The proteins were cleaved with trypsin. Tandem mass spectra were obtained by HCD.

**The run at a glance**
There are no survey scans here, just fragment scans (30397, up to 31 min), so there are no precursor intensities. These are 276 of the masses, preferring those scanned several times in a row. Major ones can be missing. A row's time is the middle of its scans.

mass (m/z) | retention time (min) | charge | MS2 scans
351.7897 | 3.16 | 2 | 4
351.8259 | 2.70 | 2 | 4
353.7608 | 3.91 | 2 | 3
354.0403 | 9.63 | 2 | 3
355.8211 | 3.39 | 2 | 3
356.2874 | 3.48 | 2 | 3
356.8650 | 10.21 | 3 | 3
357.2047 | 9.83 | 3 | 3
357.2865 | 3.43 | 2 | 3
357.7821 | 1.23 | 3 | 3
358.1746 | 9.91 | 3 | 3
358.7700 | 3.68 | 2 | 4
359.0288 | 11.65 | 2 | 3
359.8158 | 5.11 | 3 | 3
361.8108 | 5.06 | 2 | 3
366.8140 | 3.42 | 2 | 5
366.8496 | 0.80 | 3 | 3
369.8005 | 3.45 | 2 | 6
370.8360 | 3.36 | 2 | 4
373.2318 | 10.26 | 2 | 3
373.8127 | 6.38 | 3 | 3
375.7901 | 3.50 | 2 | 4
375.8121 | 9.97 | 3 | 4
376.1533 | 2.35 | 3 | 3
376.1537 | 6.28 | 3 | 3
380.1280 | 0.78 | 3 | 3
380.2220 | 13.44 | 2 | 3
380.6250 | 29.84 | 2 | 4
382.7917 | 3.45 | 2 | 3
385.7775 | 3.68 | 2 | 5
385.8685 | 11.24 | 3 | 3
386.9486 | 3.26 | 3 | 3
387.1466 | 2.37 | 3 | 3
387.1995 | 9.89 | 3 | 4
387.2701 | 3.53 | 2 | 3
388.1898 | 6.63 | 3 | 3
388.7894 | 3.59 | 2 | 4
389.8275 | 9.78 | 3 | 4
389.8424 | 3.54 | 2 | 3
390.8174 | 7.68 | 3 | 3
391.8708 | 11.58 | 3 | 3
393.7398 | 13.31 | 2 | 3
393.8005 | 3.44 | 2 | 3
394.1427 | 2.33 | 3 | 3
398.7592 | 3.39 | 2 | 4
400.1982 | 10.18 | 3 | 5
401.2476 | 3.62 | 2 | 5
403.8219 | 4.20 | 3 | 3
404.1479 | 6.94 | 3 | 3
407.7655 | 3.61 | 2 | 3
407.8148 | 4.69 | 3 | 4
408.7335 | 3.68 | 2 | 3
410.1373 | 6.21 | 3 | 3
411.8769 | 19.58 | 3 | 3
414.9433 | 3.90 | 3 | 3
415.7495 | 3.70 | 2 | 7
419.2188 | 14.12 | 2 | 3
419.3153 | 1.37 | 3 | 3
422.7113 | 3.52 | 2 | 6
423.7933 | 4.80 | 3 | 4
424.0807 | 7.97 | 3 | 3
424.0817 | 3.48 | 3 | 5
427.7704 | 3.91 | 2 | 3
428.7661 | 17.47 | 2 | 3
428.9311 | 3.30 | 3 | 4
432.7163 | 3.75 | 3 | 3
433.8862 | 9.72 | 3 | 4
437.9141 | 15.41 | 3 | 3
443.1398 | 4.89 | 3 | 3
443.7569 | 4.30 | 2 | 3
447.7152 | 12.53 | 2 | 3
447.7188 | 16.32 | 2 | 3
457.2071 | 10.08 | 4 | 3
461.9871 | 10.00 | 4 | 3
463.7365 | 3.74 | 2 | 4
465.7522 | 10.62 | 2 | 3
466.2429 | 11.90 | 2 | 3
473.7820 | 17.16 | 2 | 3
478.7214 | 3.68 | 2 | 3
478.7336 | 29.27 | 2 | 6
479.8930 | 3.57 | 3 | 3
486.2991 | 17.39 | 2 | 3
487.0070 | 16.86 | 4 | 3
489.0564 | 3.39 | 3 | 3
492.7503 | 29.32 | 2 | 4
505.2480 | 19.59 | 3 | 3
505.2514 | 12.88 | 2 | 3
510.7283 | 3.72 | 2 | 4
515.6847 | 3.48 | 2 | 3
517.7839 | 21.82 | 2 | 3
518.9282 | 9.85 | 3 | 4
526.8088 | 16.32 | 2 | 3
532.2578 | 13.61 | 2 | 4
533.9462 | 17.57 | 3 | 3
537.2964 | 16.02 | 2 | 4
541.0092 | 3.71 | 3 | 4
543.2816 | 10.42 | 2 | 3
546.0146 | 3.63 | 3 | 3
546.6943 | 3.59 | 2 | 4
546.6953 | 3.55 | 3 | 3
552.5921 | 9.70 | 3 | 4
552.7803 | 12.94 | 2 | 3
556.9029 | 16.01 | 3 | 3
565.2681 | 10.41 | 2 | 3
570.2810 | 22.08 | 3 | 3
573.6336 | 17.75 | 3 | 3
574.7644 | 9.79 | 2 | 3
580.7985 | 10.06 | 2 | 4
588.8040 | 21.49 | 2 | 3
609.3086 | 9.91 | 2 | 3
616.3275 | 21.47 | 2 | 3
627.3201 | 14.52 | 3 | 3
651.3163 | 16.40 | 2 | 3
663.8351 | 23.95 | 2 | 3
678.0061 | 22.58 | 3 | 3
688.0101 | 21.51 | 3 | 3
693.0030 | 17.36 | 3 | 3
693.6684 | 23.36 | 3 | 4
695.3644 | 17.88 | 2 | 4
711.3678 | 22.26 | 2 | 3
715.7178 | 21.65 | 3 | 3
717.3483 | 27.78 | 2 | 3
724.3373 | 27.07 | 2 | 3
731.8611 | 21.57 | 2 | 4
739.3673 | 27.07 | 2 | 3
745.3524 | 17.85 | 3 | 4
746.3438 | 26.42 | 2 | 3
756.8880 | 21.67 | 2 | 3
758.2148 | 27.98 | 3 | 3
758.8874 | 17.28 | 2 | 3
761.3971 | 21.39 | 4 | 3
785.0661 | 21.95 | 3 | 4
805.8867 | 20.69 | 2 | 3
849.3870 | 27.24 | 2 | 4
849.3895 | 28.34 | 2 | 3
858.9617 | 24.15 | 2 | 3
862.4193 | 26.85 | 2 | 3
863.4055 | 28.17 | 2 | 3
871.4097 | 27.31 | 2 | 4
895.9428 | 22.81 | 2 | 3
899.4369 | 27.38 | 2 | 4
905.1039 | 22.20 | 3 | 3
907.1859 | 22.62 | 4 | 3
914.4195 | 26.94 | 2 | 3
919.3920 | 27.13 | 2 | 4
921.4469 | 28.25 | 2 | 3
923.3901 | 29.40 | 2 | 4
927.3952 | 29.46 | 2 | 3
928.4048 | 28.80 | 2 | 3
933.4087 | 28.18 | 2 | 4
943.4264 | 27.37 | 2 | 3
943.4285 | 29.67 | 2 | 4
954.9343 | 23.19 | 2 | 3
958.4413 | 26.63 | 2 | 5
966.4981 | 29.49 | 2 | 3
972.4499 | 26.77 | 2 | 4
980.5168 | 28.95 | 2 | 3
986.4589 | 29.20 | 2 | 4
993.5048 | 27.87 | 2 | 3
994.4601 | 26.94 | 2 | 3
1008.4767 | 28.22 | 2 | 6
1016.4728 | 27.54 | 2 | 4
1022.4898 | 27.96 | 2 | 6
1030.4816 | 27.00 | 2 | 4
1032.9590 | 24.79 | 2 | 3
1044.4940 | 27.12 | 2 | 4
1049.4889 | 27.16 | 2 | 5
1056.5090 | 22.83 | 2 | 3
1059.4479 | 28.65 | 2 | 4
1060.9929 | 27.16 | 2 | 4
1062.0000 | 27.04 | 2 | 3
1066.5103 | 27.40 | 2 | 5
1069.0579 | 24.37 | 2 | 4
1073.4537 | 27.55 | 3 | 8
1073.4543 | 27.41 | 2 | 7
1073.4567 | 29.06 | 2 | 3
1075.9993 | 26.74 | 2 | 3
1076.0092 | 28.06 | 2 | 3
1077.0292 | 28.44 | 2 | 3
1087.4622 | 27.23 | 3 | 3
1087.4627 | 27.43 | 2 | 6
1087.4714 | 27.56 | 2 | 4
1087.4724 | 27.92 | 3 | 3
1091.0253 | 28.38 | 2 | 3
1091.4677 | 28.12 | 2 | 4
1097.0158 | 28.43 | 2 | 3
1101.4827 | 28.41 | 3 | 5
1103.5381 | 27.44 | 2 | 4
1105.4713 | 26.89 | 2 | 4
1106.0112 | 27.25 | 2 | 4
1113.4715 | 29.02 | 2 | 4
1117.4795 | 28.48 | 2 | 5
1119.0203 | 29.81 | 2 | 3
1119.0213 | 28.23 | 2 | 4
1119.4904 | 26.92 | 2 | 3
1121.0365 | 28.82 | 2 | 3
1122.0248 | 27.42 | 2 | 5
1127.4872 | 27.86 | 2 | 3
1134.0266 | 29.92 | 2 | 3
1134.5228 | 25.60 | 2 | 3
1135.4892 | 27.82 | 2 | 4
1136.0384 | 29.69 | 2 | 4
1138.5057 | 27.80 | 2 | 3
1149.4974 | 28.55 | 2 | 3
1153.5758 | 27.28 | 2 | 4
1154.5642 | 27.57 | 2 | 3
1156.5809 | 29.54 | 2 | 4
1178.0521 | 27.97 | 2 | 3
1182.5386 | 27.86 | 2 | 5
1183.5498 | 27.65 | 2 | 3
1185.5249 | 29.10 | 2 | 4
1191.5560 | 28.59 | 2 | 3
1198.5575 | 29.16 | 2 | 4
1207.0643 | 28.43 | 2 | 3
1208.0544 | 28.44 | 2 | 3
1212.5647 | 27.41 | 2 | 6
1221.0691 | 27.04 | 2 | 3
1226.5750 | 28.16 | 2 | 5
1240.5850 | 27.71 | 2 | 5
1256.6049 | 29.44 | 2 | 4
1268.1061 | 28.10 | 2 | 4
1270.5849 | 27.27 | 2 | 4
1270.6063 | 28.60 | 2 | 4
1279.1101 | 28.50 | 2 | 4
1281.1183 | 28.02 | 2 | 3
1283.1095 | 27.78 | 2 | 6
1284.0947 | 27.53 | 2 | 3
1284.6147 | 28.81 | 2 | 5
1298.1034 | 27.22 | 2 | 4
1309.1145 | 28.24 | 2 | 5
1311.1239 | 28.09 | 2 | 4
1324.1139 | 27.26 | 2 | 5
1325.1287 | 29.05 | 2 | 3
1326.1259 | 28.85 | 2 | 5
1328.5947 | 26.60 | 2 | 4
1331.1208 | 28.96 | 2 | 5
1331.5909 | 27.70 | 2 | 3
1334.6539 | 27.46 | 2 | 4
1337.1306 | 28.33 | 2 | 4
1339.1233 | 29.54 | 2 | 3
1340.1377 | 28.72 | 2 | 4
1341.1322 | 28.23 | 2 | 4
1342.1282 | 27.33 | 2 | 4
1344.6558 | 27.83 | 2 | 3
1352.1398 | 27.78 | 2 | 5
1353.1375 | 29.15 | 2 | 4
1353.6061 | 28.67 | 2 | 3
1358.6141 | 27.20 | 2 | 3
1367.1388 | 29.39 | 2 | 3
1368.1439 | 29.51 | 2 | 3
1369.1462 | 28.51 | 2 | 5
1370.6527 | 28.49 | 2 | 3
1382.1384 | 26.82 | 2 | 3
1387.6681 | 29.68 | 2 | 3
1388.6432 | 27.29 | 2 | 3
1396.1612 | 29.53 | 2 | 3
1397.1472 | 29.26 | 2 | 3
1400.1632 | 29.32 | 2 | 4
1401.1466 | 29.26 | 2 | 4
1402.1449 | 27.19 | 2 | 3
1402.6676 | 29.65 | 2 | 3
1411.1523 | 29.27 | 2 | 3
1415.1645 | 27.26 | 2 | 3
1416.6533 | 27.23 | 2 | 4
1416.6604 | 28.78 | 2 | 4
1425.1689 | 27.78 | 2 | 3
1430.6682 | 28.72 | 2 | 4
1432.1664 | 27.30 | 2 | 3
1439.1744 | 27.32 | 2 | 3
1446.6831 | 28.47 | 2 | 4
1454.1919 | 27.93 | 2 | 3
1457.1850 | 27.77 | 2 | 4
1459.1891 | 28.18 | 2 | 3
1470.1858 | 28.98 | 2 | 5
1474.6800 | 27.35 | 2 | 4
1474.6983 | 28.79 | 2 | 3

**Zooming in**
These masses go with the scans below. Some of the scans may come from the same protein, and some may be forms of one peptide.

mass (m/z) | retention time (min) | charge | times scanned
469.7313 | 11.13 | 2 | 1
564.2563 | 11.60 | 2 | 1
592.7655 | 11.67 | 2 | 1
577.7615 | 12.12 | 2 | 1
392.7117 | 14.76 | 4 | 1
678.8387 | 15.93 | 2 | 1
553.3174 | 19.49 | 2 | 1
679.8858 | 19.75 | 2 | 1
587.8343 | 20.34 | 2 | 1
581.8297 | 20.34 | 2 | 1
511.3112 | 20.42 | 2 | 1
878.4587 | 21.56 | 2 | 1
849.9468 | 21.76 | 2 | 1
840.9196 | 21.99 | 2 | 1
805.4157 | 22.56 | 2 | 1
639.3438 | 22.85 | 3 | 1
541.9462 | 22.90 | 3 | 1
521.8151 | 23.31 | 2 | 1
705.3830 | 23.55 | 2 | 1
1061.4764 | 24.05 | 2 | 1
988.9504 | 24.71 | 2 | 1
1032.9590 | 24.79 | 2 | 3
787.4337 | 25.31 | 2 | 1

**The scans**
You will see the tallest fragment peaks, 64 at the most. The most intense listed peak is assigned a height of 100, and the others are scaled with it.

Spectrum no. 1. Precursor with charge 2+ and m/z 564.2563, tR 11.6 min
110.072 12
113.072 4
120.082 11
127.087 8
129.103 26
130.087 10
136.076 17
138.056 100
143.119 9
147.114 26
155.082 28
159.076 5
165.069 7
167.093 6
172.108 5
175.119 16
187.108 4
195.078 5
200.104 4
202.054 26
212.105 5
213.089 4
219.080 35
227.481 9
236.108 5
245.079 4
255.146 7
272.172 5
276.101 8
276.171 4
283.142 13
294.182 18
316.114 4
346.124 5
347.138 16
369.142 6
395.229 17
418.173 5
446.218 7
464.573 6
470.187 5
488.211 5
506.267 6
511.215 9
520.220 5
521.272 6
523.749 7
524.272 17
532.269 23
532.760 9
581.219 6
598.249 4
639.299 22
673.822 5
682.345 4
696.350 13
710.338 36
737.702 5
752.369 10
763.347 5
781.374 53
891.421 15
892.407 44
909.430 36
Assignments: 147.114 [y1 +K] | 294.182 [y2 +F] | 395.229 [y3 +T] | 524.272 [y4 +E] | 639.299 [y5 +D] | 710.338 [y6 +A] | 781.374 [y7 +A] | 909.430 [y8 +Q] | 219.080 [b2 +AM(ox)] | 347.138 [b3 +Q] | 418.173 [b4 +A] | 129.103 [y1-H2O] | 130.087 [y1-NH3] | 276.171 [y2-H2O] | 506.267 [y4-H2O] | 891.421 [y8-H2O] | 892.407 [y8-NH3] | 446.218 [y8-H2O++] | 520.220 [y9-NH3++] | 155.082 [b2-CH4SO] | 283.142 [b3-CH4SO] | 172.108 [int(QA-CO)] | 200.104 [int(QA)] | 245.079 [int(DE)] | 276.101 [int(M(ox)Q)] | 316.114 [int(ADE)] | 346.124 [int(DET)] | 120.082 [immonium F]
Best candidate: AM(ox)QAADETFK (prob. 0.99)

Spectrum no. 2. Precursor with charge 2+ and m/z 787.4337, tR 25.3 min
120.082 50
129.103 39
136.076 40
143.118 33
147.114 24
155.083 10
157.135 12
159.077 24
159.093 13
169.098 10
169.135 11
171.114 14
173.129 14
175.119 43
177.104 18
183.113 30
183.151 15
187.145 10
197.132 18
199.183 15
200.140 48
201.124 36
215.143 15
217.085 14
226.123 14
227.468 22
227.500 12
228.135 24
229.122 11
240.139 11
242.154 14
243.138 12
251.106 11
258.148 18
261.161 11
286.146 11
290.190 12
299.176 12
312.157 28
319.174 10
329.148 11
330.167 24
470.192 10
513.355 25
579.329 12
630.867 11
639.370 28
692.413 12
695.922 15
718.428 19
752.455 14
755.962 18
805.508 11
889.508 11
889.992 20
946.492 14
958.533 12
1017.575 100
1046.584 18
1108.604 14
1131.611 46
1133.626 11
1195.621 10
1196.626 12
Assignments: 175.119 [y1 +R] | 319.174 [y3 +SG] | 579.329 [y5 +FI] | 692.413 [y6 +I] | 805.508 [y7 +I] | 1017.575 [y9 +PD] | 1131.611 [y10 +N] | 201.124 [b2 +LS] | 330.167 [b3 +E] | 183.113 [b2-H2O] | 312.157 [b3-H2O] | 173.129 [a2] | 120.082 [immonium F]
Best candidate: LSEINPDIIFISGR (prob. 0.99)

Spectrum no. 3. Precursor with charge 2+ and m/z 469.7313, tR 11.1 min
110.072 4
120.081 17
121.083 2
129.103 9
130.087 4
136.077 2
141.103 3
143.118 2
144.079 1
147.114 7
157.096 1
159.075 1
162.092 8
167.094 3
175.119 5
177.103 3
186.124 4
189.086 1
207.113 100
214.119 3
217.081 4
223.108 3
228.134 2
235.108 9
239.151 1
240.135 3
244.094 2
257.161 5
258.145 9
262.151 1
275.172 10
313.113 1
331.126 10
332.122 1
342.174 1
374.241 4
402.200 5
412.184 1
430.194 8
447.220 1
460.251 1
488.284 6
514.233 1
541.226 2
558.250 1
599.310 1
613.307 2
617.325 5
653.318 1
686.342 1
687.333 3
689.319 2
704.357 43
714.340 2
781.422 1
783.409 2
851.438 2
Assignments: 147.114 [y1 +K] | 275.172 [y2 +Q] | 374.241 [y3 +V] | 488.284 [y4 +N] | 617.325 [y5 +E] | 704.357 [y6 +S] | 851.438 [y7 +F] | 235.108 [b2 +SF] | 129.103 [y1-H2O] | 130.087 [y1-NH3] | 257.161 [y2-H2O] | 258.145 [y2-NH3] | 599.310 [y5-H2O] | 686.342 [y6-H2O] | 687.333 [y6-NH3] | 207.113 [a2] | 186.124 [int(NV-CO)] | 189.086 [int(SE-CO)] | 214.119 [int(NV)] | 217.081 [int(SE)] | 228.134 [int(VQ)] | 244.094 [int(EN)] | 313.113 [int(SEN-H2O)] | 331.126 [int(SEN)] | 430.194 [int(SENV)] | 120.081 [immonium F] | 121.083 [immonium F M+1]
Best candidate: SFSENVQK (prob. 0.99)

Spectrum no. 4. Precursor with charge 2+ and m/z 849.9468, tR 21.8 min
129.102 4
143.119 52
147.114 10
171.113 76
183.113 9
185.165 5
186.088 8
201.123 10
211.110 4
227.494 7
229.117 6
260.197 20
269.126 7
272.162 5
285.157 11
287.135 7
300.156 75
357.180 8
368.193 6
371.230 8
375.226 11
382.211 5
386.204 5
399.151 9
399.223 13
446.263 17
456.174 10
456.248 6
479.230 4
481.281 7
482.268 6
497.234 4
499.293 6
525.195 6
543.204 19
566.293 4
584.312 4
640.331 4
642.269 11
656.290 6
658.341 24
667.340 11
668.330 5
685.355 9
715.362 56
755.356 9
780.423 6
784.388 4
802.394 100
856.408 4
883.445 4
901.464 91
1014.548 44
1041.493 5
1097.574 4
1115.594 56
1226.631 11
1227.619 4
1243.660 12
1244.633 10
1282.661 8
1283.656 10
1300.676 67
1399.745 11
Assignments: 147.114 [y1 +K] | 260.197 [y2 +I] | 375.226 [y3 +D] | 446.263 [y4 +A] | 658.341 [y6 +PD] | 715.362 [y7 +G] | 802.394 [y8 +S] | 901.464 [y9 +V] | 1014.548 [y10 +I] | 1115.594 [y11 +T] | 1243.660 [y12 +Q] | 1300.676 [y13 +G] | 1399.745 [y14 +V] | 171.113 [b2 +GL] | 300.156 [b3 +E] | 399.223 [b4 +V] | 456.248 [b5 +G] | 584.312 [b6 +Q] | 685.355 [b7 +T] | 129.102 [y1-H2O] | 640.331 [y6-H2O] | 784.388 [y8-H2O] | 883.445 [y9-H2O] | 1097.574 [y11-H2O] | 1226.631 [y12-NH3] | 1282.661 [y13-H2O] | 1283.656 [y13-NH3] | 566.293 [b6-H2O] | 667.340 [b7-H2O] | 668.330 [b7-NH3] | 780.423 [b8-H2O] | 143.119 [a2] | 272.162 [a3] | 371.230 [a4] | 186.088 [int(GQ)] | 201.123 [int(EV-CO)] | 211.110 [int(EV-H2O)] | 229.117 [int(EV)] | 269.126 [int(GQT-H2O)] | 285.157 [int(VGQ)] | 287.135 [int(GQT)] | 386.204 [int(VGQT)] | 399.151 [int(PDAD)]
Best candidate: GLEVGQTIVSGPDADIK (prob. 0.99)

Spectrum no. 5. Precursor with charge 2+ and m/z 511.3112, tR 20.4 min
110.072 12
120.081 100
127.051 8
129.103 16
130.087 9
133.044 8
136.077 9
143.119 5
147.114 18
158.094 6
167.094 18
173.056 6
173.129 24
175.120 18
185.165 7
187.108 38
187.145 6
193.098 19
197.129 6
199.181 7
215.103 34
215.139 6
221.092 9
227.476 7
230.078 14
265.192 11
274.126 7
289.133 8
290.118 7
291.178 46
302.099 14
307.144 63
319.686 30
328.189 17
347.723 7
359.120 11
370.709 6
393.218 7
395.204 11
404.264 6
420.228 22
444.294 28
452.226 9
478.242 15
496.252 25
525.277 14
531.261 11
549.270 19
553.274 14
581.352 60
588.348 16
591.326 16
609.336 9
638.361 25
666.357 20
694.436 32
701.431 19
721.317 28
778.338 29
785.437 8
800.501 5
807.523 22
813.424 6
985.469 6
Assignments: 175.120 [y1 +R] | 444.294 [y4 +GLV] | 581.352 [y5 +H] | 291.178 [y5++] | 694.436 [y6 +I] | 347.723 [y6++] | 807.523 [y7 +L] | 404.264 [y7++] | 215.103 [b2 +DV] | 328.189 [b3 +L] | 158.094 [y1-NH3] | 187.108 [a2] | 110.072 [immonium H]
Best candidate: DVLIHGLVR (prob. 0.99)

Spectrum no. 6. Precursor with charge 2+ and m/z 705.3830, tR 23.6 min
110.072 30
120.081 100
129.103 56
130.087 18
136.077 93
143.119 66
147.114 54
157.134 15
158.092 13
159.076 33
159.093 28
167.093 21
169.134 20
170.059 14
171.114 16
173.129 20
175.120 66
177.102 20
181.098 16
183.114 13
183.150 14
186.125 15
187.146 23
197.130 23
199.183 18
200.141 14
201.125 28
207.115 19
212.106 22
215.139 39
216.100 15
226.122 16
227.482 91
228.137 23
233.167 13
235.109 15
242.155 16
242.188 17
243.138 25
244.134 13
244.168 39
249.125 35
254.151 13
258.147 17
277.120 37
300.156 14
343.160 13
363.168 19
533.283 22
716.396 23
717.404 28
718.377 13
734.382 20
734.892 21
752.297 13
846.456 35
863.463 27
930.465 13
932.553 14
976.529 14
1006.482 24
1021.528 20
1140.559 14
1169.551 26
Assignments: 147.114 [y1 +K] | 716.396 [y6] | 863.463 [y7 +F] | 235.109 [b2 +YA] | 363.168 [b3 +Q] | 129.103 [y1-H2O] | 130.087 [y1-NH3] | 258.147 [y2-NH3] | 207.115 [a2] | 120.081 [immonium F] | 136.077 [immonium Y]
Best candidate: YAQALFELAQQK (prob. 0.60)

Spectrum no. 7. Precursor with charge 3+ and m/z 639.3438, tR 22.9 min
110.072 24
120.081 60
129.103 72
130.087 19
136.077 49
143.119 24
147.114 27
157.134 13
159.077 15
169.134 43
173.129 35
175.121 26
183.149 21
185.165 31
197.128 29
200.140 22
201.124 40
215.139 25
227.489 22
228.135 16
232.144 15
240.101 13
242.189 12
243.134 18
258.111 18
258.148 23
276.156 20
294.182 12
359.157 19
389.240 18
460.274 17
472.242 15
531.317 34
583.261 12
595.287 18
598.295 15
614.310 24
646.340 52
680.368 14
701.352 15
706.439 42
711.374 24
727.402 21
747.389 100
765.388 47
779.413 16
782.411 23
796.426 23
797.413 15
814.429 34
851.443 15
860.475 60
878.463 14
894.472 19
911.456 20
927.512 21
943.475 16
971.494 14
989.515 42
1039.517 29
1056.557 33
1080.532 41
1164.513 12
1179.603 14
Assignments: 147.114 [y1 +K] | 276.156 [y2 +E] | 389.240 [y3 +L] | 460.274 [y4 +A] | 531.317 [y5 +A] | 646.340 [y6 +D] | 747.389 [y7 +T] | 860.475 [y8 +L] | 989.515 [y9 +E] | 242.189 [b2 +LK] | 614.310 [b5 +EQD] | 727.402 [b6 +I] | 814.429 [b7 +S] | 927.512 [b8 +L] | 1056.557 [b9 +E] | 129.103 [y1-H2O] | 130.087 [y1-NH3] | 258.148 [y2-H2O] | 971.494 [y9-H2O] | 796.426 [b7-H2O] | 797.413 [b7-NH3] | 1039.517 [b9-NH3] | 258.111 [int(DAA)] | 359.157 [int(TDAA)]
Best candidate: LKEQDISLELTDAALEK (prob. 0.99)

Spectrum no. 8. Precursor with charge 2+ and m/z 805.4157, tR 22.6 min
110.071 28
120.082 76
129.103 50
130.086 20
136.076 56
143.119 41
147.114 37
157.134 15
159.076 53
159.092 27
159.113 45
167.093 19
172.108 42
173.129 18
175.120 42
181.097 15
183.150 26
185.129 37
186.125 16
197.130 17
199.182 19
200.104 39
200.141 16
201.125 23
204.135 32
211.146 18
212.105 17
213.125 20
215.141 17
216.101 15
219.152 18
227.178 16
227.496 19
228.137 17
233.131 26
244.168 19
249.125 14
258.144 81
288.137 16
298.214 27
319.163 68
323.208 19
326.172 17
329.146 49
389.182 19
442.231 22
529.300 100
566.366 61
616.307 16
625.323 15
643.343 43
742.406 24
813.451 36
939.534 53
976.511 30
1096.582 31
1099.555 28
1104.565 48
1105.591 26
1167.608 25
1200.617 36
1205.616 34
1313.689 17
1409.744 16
Assignments: 147.114 [y1 +K] | 204.135 [y2 +G] | 319.163 [y3 +N(deam)] | 529.300 [y5 +PI] | 643.343 [y6 +N] | 742.406 [y7 +V] | 813.451 [y8 +A] | 976.511 [y9 +Y] | 1104.565 [y11 +GA] | 1205.616 [y12 +T] | 159.076 [b2 +TG] | 258.144 [b3 +V] | 129.103 [y1-H2O] | 130.086 [y1-NH3] | 186.125 [y2-H2O] | 616.307 [b7-H2O] | 326.172 [int(PIN(deam))] | 120.082 [immonium F] | 136.076 [immonium Y]
Best candidate: TGVFTGAYAVNPIN(deam)GK (prob. 0.99)

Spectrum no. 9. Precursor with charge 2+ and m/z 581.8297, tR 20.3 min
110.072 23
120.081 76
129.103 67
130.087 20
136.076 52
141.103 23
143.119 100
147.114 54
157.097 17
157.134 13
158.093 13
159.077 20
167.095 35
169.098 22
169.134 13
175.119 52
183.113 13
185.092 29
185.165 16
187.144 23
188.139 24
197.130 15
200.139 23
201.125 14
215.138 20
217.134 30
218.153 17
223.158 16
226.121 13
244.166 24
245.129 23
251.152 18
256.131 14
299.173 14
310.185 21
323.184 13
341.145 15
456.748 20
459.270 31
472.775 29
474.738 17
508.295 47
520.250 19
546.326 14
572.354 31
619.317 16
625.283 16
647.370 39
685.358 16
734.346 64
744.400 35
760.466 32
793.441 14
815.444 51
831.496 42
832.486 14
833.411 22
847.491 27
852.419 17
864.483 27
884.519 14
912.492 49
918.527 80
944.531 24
Assignments: 147.114 [y1 +K] | 793.441 [y7] | 864.483 [y8 +A] | 299.173 [b2 +(cam)-LQ] | 129.103 [y1-H2O] | 130.087 [y1-NH3] | 143.119 [a1] | 136.076 [immonium Y]
Best candidate: (cam)-LQAYAELAVK (prob. 0.30)

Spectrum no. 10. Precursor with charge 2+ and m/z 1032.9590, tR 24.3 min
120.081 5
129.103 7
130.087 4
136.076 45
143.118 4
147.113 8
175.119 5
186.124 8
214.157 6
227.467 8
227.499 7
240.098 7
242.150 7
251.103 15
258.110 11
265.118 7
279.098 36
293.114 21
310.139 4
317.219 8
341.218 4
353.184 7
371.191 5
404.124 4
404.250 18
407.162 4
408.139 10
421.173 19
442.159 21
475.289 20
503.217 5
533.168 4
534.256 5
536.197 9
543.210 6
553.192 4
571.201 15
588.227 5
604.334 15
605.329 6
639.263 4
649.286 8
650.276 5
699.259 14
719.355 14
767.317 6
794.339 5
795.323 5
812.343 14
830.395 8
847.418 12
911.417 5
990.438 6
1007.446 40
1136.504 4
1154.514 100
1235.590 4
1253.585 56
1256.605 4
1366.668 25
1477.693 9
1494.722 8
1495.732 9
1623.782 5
Assignments: 147.113 [y1 +K] | 317.219 [y3 +GL] | 404.250 [y4 +S] | 475.289 [y5 +A] | 604.334 [y6 +E] | 719.355 [y7 +D] | 847.418 [y8 +Q] | 1007.446 [y9 +C(cam)] | 1154.514 [y10 +F] | 1253.585 [y11 +V] | 1366.668 [y12 +L] | 1494.722 [y13 +Q] | 1623.782 [y14 +E] | 279.098 [b2 +YD] | 442.159 [b3 +Y] | 571.201 [b4 +E] | 699.259 [b5 +Q] | 812.343 [b6 +L] | 911.417 [b7 +V] | 129.103 [y1-H2O] | 130.087 [y1-NH3] | 830.395 [y8-NH3] | 1136.504 [y10-H2O] | 1235.590 [y11-H2O] | 1477.693 [y13-NH3] | 553.192 [b4-H2O] | 794.339 [b6-H2O] | 795.323 [b6-NH3] | 251.103 [a2] | 543.210 [a4] | 214.157 [int(QL-CO)] | 240.098 [int(EQ-H2O)] | 242.150 [int(QL)] | 258.110 [int(EQ)] | 265.118 [int(YE-CO)] | 293.114 [int(YE)] | 341.218 [int(QLV)] | 353.184 [int(EQL-H2O)] | 371.191 [int(EQL)] | 404.124 [int(C(cam)QD)] | 408.139 [int(DYE)] | 421.173 [int(YEQ)] | 533.168 [int(C(cam)QDE)] | 534.256 [int(YEQL)] | 536.197 [int(DYEQ)] | 120.081 [immonium F] | 136.076 [immonium Y] | 1495.732 [y13 M+1]
Best candidate: YDYEQLVFC(cam)QDEASGLK (prob. 0.99)

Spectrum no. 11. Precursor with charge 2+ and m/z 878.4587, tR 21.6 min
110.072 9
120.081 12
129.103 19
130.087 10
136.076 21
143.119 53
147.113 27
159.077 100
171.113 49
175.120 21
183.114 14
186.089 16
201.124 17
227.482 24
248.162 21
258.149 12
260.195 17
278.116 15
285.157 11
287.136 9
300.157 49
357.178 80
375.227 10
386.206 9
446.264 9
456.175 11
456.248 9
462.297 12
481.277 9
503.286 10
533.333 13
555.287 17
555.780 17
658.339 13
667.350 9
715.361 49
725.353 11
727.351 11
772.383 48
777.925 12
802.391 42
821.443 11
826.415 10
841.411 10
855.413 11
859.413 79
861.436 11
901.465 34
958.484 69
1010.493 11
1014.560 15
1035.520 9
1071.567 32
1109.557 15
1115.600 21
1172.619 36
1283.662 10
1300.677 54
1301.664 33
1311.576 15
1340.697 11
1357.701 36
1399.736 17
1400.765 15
Compared with scan 4, the neutral mass is about 57.02 Da heavier. Recurring here: that scan's b2, b3, b5, y1, y2, y3 and y4. Shifted by that mass: scan 4's y6 to 715.361, y7 to 772.383, y8 to 859.413, y9 to 958.484, y10 to 1071.567.
Assignments: 147.113 [y1 +K] | 260.195 [y2 +I] | 375.227 [y3 +D] | 446.264 [y4 +A] | 715.361 [y6 +PD(cam)] | 772.383 [y7 +G] | 859.413 [y8 +S] | 958.484 [y9 +V] | 1071.567 [y10 +I] | 1172.619 [y11 +T] | 1300.677 [y12 +Q] | 1357.701 [y13 +G] | 171.113 [b2 +GL] | 300.157 [b3 +E] | 456.248 [b5 +VG] | 129.103 [y1-H2O] | 130.087 [y1-NH3] | 841.411 [y8-H2O] | 1283.662 [y12-NH3] | 667.350 [b7-H2O] | 143.119 [a2] | 186.089 [int(GQ)] | 285.157 [int(VGQ)] | 287.136 [int(GQT)] | 386.206 [int(VGQT)] | 456.175 [int(PD(cam)AD)]
Best candidate: GLEVGQTIVSGPD(cam)ADIK (prob. 0.60) / GLEVGQTIVSGPDAD(cam)IK (prob. 0.10)
The peaks do not settle the modification site.

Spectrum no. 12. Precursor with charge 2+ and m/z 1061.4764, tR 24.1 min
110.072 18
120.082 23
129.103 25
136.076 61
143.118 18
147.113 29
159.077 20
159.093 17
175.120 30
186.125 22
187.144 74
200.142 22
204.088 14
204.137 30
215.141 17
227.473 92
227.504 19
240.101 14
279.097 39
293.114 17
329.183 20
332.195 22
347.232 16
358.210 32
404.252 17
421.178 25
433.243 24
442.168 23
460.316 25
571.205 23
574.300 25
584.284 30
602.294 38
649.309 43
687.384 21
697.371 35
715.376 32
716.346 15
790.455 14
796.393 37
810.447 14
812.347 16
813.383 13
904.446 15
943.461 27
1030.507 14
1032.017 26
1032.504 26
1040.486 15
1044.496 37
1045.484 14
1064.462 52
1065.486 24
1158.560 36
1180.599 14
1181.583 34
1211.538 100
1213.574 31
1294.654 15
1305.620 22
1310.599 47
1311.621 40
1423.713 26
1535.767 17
Assignments: 147.113 [y1 +K] | 404.252 [y4 +SGL] | 904.446 [y8] | 1064.462 [y9 +C(cam)] | 1211.538 [y10 +F] | 1310.599 [y11 +V] | 1423.713 [y12 +L] | 279.097 [b2 +YD] | 442.168 [b3 +Y] | 571.205 [b4 +E] | 812.347 [b6 +QL] | 129.103 [y1-H2O] | 1040.486 [b8-H2O] | 329.183 [int(ASGL)] | 120.082 [immonium F] | 136.076 [immonium Y]
Best candidate: YDYEQLVFC(cam)QD(cam)EASGLK (prob. 0.45) / YDYEQLVFC(cam)QDE(cam)ASGLK (prob. 0.30)
The peaks do not settle the modification site.

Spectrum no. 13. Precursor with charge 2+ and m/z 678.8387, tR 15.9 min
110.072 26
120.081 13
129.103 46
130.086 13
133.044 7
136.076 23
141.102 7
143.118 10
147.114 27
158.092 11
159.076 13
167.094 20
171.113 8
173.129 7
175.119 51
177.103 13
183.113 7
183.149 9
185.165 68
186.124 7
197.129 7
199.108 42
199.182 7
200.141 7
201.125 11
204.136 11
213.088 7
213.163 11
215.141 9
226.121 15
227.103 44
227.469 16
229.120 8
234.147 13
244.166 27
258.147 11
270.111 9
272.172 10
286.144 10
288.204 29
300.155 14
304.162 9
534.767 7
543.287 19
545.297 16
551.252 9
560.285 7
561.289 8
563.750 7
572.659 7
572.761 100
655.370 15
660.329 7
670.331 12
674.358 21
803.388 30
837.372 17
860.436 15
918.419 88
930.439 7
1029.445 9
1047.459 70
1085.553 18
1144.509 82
Assignments: 175.119 [y1 +R] | 304.162 [y2 +E] | 545.297 [y4 +QL] | 674.358 [y5 +E] | 803.388 [y6 +E] | 918.419 [y7 +D] | 1047.459 [y8 +E] | 1144.509 [y9 +P] | 572.761 [y9++] | 213.163 [b2 +LV] | 158.092 [y1-NH3] | 1029.445 [y8-H2O] | 563.750 [y9-H2O++] | 185.165 [a2] | 670.331 [p-NH3++] | 197.129 [int(VP)] | 199.108 [int(PE-CO)] | 227.103 [int(PE)]
Best candidate: LVPEDEEQLER (prob. 0.99)

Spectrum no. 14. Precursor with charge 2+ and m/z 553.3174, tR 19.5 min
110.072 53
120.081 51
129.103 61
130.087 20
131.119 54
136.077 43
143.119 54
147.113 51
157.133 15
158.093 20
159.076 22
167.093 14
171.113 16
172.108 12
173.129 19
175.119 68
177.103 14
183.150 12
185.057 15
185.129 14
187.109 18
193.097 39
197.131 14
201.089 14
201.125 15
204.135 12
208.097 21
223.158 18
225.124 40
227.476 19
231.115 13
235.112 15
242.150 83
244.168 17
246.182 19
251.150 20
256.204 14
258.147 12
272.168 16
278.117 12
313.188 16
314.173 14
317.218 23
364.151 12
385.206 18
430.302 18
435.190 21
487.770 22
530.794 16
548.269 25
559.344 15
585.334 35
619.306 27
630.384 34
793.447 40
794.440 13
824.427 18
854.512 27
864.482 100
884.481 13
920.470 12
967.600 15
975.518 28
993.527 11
Assignments: 147.113 [y1 +K] | 246.182 [y2 +V] | 317.218 [y3 +A] | 430.302 [y4 +L] | 559.344 [y5 +E] | 630.384 [y6 +A] | 793.447 [y7 +Y] | 864.482 [y8 +A] | 242.150 [b2 +LQ] | 313.188 [b3 +A] | 129.103 [y1-H2O] | 130.087 [y1-NH3] | 975.518 [y9-NH3] | 487.770 [y9-H2O++] | 225.124 [b2-NH3] | 314.173 [int(AEL)] | 364.151 [int(YAE)] | 385.206 [int(AELA)] | 435.190 [int(AYAE)] | 136.077 [immonium Y]
Best candidate: LQAYAELAVK (prob. 0.99)

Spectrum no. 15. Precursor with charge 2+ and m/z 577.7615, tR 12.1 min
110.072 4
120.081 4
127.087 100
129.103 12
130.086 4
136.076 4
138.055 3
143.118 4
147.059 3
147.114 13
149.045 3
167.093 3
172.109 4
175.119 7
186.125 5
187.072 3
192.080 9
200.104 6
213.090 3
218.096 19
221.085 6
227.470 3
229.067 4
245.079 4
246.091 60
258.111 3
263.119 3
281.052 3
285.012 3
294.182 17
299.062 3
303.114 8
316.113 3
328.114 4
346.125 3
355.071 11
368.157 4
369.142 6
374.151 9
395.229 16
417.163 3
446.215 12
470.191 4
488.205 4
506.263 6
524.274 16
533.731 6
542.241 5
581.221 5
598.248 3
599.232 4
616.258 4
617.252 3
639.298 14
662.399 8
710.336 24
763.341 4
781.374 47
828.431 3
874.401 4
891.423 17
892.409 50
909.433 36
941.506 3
Assignments: 147.114 [y1 +K] | 294.182 [y2 +F] | 395.229 [y3 +T] | 524.274 [y4 +E] | 639.298 [y5 +D] | 710.336 [y6 +A] | 781.374 [y7 +A] | 909.433 [y8 +Q] | 246.091 [b2 +(carb)-AM] | 374.151 [b3 +Q] | 129.103 [y1-H2O] | 130.086 [y1-NH3] | 506.263 [y4-H2O] | 891.423 [y8-H2O] | 892.409 [y8-NH3] | 446.215 [y8-H2O++] | 218.096 [a2] | 172.109 [int(QA-CO)] | 187.072 [int(AD)] | 200.104 [int(QA)] | 245.079 [int(DE)] | 258.111 [int(AAD)] | 316.113 [int(ADE)] | 328.114 [int(DET-H2O)] | 346.125 [int(DET)] | 417.163 [int(ADET)] | 120.081 [immonium F]
Best candidate: (carb)-AMQAADETFK (prob. 0.30)

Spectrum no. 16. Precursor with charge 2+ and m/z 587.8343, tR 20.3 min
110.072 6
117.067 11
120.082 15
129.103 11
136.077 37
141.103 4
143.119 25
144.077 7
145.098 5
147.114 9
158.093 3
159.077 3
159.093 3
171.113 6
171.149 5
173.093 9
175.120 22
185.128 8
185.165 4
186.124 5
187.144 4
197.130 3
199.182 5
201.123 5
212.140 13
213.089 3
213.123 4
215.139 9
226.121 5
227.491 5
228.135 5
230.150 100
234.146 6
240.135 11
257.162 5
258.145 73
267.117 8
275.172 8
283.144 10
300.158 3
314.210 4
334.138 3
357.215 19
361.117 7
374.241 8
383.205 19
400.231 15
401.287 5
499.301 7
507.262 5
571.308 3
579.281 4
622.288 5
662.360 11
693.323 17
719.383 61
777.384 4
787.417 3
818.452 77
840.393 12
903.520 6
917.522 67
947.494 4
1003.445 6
Assignments: 175.120 [y1 +R] | 400.231 [y3 +PQ] | 499.301 [y4 +V] | 662.360 [y5 +Y] | 719.383 [y6 +G] | 818.452 [y7 +V] | 917.522 [y8 +V] | 258.145 [b2 +(cam)-SL] | 357.215 [b3 +V] | 158.093 [y1-NH3] | 383.205 [y3-NH3] | 240.135 [b2-H2O] | 117.067 [a1] | 230.150 [a2] | 197.130 [int(VP)] | 226.121 [int(PQ)] | 136.077 [immonium Y]
Best candidate: (cam)-SLVVGYVPQR (prob. 0.65)

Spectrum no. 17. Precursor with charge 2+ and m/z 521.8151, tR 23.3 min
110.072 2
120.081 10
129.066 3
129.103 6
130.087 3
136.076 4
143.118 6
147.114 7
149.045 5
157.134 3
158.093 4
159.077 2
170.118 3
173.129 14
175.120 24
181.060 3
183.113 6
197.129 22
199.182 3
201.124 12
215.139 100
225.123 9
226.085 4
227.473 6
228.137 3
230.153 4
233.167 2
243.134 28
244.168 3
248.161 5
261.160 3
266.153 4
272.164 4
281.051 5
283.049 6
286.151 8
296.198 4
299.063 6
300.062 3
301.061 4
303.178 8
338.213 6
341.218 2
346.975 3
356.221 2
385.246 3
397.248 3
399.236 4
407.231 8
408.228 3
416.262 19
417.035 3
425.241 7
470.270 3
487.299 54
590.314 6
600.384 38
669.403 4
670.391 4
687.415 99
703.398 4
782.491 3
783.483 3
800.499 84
Assignments: 175.120 [y1 +R] | 303.178 [y2 +Q] | 416.262 [y3 +L] | 487.299 [y4 +A] | 600.384 [y5 +L] | 687.415 [y6 +S] | 800.499 [y7 +L] | 243.134 [b2 +EI] | 356.221 [b3 +L] | 158.093 [y1-NH3] | 286.151 [y2-NH3] | 399.236 [y3-NH3] | 470.270 [y4-NH3] | 669.403 [y6-H2O] | 670.391 [y6-NH3] | 782.491 [y7-H2O] | 225.123 [b2-H2O] | 425.241 [b4-H2O] | 215.139 [a2] | 173.129 [int(LS-CO)] | 183.113 [int(LS-H2O)] | 201.124 [int(LS)] | 272.164 [int(SLA)] | 385.246 [int(LSLA)]
Best candidate: EILSLALQR (prob. 0.99)

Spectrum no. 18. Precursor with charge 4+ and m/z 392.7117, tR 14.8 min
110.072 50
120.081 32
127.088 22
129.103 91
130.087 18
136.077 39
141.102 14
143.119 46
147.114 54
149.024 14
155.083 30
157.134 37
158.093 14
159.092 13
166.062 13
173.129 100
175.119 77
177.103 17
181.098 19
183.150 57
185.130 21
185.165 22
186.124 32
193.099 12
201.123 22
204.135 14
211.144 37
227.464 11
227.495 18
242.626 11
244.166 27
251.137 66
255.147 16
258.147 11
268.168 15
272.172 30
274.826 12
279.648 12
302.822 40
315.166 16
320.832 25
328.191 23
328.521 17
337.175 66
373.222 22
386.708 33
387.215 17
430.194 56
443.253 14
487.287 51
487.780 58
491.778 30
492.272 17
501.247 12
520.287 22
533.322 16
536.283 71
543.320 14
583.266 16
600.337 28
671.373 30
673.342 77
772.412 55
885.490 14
Assignments: 175.119 [y1 +R] | 272.172 [y2 +P] | 373.222 [y3 +T] | 536.283 [y4 +Y] | 673.342 [y5 +H] | 337.175 [y5++] | 772.412 [y6 +V] | 386.708 [y6++] | 885.490 [y7 +I] | 443.253 [y7++] | 491.778 [y8++ +P] | 328.191 [y8+++] | 520.287 [y9++ +G] | 186.124 [b2 +GK] | 315.166 [b3 +E] | 430.194 [b4 +D] | 158.093 [y1-NH3] | 255.147 [y2-NH3] | 268.168 [int(GPI)] | 501.247 [int(VHYT)] | 110.072 [immonium H] | 136.077 [immonium Y]
Best candidate: GKEDVGPIVHYTPR (prob. 0.99)

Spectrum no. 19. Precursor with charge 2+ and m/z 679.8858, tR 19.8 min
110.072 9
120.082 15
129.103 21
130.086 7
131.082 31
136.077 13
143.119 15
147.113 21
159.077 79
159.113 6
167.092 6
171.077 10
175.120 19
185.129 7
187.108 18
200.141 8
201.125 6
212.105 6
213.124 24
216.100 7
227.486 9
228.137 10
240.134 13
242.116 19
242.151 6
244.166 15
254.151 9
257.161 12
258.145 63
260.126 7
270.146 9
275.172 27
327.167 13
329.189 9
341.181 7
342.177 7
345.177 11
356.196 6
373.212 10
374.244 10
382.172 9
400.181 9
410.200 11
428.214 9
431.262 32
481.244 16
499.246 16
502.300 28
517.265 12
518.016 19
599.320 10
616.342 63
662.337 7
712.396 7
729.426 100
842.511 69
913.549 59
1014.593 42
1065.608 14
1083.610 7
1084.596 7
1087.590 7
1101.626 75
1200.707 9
Assignments: 147.113 [y1 +K] | 275.172 [y2 +Q] | 374.244 [y3 +V] | 431.262 [y4 +G] | 502.300 [y5 +A] | 616.342 [y6 +N] | 729.426 [y7 +L] | 842.511 [y8 +I] | 913.549 [y9 +A] | 1014.593 [y10 +T] | 1101.626 [y11 +S] | 1200.707 [y12 +V] | 159.077 [b2 +SA] | 258.145 [b3 +V] | 345.177 [b4 +S] | 517.265 [b6 +TA] | 1084.596 [b12] | 129.103 [y1-H2O] | 130.086 [y1-NH3] | 257.161 [y2-H2O] | 599.320 [y6-NH3] | 712.396 [y7-NH3] | 1083.610 [y11-H2O] | 240.134 [b3-H2O] | 327.167 [b4-H2O] | 428.214 [b5-H2O] | 499.246 [b6-H2O] | 131.082 [a2] | 159.113 [int(VS-CO)] | 185.129 [int(AI)] | 187.108 [int(VS)] | 200.141 [int(LN-CO)] | 228.137 [int(LN)] | 242.116 [int(STA-H2O)] | 260.126 [int(STA)] | 342.177 [int(NAGV)] | 356.196 [int(LNAG)]
Best candidate: SAVSTAILNAGVQK (prob. 0.99)

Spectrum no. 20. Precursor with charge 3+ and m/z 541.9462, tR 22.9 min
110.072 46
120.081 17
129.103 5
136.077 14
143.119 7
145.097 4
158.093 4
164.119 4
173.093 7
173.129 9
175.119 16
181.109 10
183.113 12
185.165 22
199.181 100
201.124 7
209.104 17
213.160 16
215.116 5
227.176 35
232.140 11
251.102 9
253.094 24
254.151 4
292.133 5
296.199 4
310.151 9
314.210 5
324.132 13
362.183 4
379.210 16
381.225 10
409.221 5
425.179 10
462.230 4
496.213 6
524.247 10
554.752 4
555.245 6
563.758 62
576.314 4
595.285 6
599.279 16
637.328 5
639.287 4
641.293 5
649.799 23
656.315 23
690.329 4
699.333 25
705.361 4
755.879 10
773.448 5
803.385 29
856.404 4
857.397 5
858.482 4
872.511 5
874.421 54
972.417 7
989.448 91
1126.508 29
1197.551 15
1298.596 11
Assignments: 175.119 [y1 +R] | 232.140 [y2 +G] | 379.210 [y3 +F] | 656.315 [y5 +NY] | 803.385 [y6 +F] | 874.421 [y7 +A] | 989.448 [y8 +D] | 1126.508 [y9 +H] | 563.758 [y9++] | 1197.551 [y10 +A] | 599.279 [y10++] | 1298.596 [y11 +T] | 649.799 [y11++] | 699.333 [y12++ +V] | 755.879 [y13++ +L] | 227.176 [b2 +IL] | 158.093 [y1-NH3] | 215.116 [y2-NH3] | 362.183 [y3-NH3] | 639.287 [y5-NH3] | 857.397 [y7-NH3] | 972.417 [y8-NH3] | 554.752 [y9-H2O++] | 555.245 [y9-NH3++] | 641.293 [y11-NH3++] | 690.329 [y12-H2O++] | 199.181 [a2] | 145.097 [int(TA-CO)] | 173.093 [int(TA)] | 173.129 [int(VT-CO)] | 181.109 [int(AH-CO)] | 183.113 [int(VT-H2O)] | 185.165 [int(LV-CO)] | 201.124 [int(VT)] | 209.104 [int(AH)] | 213.160 [int(LV)] | 253.094 [int(HD)] | 296.199 [int(LVT-H2O)] | 310.151 [int(TAH)] | 314.210 [int(LVT)] | 324.132 [int(AHD)] | 409.221 [int(VTAH)] | 425.179 [int(TAHD)] | 110.072 [immonium H] | 120.081 [immonium F] | 136.077 [immonium Y]
Best candidate: ILVTAHDAFNYFGR (prob. 0.99)

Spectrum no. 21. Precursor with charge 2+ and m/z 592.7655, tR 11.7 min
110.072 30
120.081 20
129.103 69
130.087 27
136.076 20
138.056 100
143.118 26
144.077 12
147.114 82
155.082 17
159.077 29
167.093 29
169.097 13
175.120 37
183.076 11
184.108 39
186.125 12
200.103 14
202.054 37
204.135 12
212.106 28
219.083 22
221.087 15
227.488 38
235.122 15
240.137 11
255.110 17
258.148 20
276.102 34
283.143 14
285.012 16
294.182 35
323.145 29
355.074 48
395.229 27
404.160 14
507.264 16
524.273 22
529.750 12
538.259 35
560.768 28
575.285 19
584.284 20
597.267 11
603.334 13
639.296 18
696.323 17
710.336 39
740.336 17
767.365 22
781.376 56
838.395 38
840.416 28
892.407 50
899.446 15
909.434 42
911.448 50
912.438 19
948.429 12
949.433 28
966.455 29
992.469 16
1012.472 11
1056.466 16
Compared with scan 1, the neutral mass is about 57.02 Da heavier. The peaks in common include scan 1's y1, y2, y3, y4, y5, y6, y7 and y8. Shifted by that mass: scan 1's b2 to 276.102, b3 to 404.160.
Assignments: 147.114 [y1 +K] | 294.182 [y2 +F] | 395.229 [y3 +T] | 524.273 [y4 +E] | 639.296 [y5 +D] | 710.336 [y6 +A] | 781.376 [y7 +A] | 909.434 [y8 +Q] | 1056.466 [y9 +M(ox)] | 276.102 [b2 +(cam)-AM(ox)] | 404.160 [b3 +Q] | 129.103 [y1-H2O] | 130.087 [y1-NH3] | 892.407 [y8-NH3] | 992.469 [y9-CH4SO] | 212.106 [b2-CH4SO] | 597.267 [b6-CH4SO] | 560.768 [p-CH4SO++] | 120.081 [immonium F]
Best candidate: (cam)-AM(ox)QAADETFK (prob. 0.85)

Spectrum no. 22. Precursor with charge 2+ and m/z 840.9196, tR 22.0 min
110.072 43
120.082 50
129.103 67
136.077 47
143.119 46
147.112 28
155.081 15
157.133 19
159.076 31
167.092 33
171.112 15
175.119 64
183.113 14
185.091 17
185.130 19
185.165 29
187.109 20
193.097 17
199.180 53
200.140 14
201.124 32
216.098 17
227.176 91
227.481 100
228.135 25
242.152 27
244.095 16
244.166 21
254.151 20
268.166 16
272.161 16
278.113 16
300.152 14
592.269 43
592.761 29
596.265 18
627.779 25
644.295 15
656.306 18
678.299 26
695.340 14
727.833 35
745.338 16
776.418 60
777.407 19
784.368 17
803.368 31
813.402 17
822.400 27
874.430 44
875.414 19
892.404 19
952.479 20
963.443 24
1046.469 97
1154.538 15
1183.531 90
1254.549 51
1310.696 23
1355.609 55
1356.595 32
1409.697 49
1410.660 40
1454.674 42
Assignments: 175.119 [y1 +R] | 656.306 [y5] | 803.368 [y6 +F] | 874.430 [y7 +A] | 1046.469 [y8 +D(cam)] | 1183.531 [y9 +H] | 592.269 [y9++] | 1254.549 [y10 +A] | 627.779 [y10++] | 1355.609 [y11 +T] | 678.299 [y11++] | 1454.674 [y12 +V] | 727.833 [y12++] | 227.176 [b2 +IL] | 199.180 [a2] | 183.113 [int(VT-H2O)] | 201.124 [int(VT)] | 254.151 [int(VTA-H2O)] | 272.161 [int(VTA)] | 278.113 [int(NY)] | 110.072 [immonium H] | 120.082 [immonium F] | 136.077 [immonium Y]
Best candidate: ILVTAHD(cam)AFNYFGR (prob. 0.40)

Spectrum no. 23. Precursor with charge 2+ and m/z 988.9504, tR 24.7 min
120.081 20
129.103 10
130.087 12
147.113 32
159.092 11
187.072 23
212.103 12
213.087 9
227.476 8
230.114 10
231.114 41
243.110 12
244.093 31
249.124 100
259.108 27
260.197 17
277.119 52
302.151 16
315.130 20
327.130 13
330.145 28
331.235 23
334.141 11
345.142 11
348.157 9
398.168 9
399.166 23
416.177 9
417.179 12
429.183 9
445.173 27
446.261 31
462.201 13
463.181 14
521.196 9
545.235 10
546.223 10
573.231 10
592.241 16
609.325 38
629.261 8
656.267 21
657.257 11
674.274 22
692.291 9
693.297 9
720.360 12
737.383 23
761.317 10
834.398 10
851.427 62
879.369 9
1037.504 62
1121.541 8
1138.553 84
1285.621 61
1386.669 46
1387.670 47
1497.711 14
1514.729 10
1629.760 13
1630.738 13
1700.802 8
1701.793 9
Assignments: 147.113 [y1 +K] | 260.197 [y2 +I] | 331.235 [y3 +A] | 446.261 [y4 +D] | 609.325 [y5 +Y] | 737.383 [y6 +Q] | 851.427 [y7 +N] | 1037.504 [y8 +W] | 1138.553 [y9 +T] | 1285.621 [y10 +F] | 1386.669 [y11 +T] | 1514.729 [y12 +Q] | 1629.760 [y13 +D] | 1700.802 [y14 +A] | 277.119 [b2 +EF] | 348.157 [b3 +A] | 463.181 [b4 +D] | 692.291 [b6 +QT] | 129.103 [y1-H2O] | 130.087 [y1-NH3] | 720.360 [y6-NH3] | 834.398 [y7-NH3] | 1497.711 [y12-NH3] | 259.108 [b2-H2O] | 330.145 [b3-H2O] | 445.173 [b4-H2O] | 573.231 [b5-H2O] | 674.274 [b6-H2O] | 249.124 [a2] | 187.072 [int(AD)] | 212.103 [int(QT-H2O)] | 230.114 [int(QT)] | 243.110 [int(NQ)] | 244.093 [int(DQ)] | 315.130 [int(ADQ)] | 327.130 [int(DQT-H2O)] | 334.141 [int(FAD)] | 345.142 [int(DQT)] | 416.177 [int(ADQT)] | 462.201 [int(FADQ)] | 521.196 [int(NQYD)] | 120.081 [immonium F] | 159.092 [immonium W] | 1387.670 [y11 M+1] | 1701.793 [y14 M+1]
Best candidate: EFADQTFTWNQYDAIK (prob. 0.99)

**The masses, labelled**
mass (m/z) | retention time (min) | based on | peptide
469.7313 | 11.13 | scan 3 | SFSENVQK
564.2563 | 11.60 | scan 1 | AM(ox)QAADETFK
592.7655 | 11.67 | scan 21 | (cam)-AM(ox)QAADETFK
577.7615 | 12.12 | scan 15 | (carb)-AMQAADETFK (only a guess)
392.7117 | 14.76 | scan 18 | GKEDVGPIVHYTPR
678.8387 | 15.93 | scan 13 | LVPEDEEQLER
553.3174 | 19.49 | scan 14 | LQAYAELAVK
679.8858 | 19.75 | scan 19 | SAVSTAILNAGVQK
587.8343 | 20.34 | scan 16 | (cam)-SLVVGYVPQR (uncertain)
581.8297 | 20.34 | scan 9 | (cam)-LQAYAELAVK (only a guess)
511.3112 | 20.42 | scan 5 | DVLIHGLVR
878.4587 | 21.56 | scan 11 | GLEVGQTIVSGPD(cam)ADIK (uncertain)
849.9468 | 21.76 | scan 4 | GLEVGQTIVSGPDADIK
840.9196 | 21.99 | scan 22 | ILVTAHD(cam)AFNYFGR (only a guess)
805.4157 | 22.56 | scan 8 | TGVFTGAYAVNPIN(deam)GK
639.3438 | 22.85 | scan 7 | LKEQDISLELTDAALEK
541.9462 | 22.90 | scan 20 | ILVTAHDAFNYFGR
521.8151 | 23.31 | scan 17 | EILSLALQR
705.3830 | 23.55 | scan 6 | YAQALFELAQQK (uncertain)
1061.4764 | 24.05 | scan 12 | YDYEQLVFC(cam)QD(cam)EASGLK (only a guess)
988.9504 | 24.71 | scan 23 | EFADQTFTWNQYDAIK
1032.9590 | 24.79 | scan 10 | YDYEQLVFC(cam)QDEASGLK
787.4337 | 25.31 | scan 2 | LSEINPDIIFISGR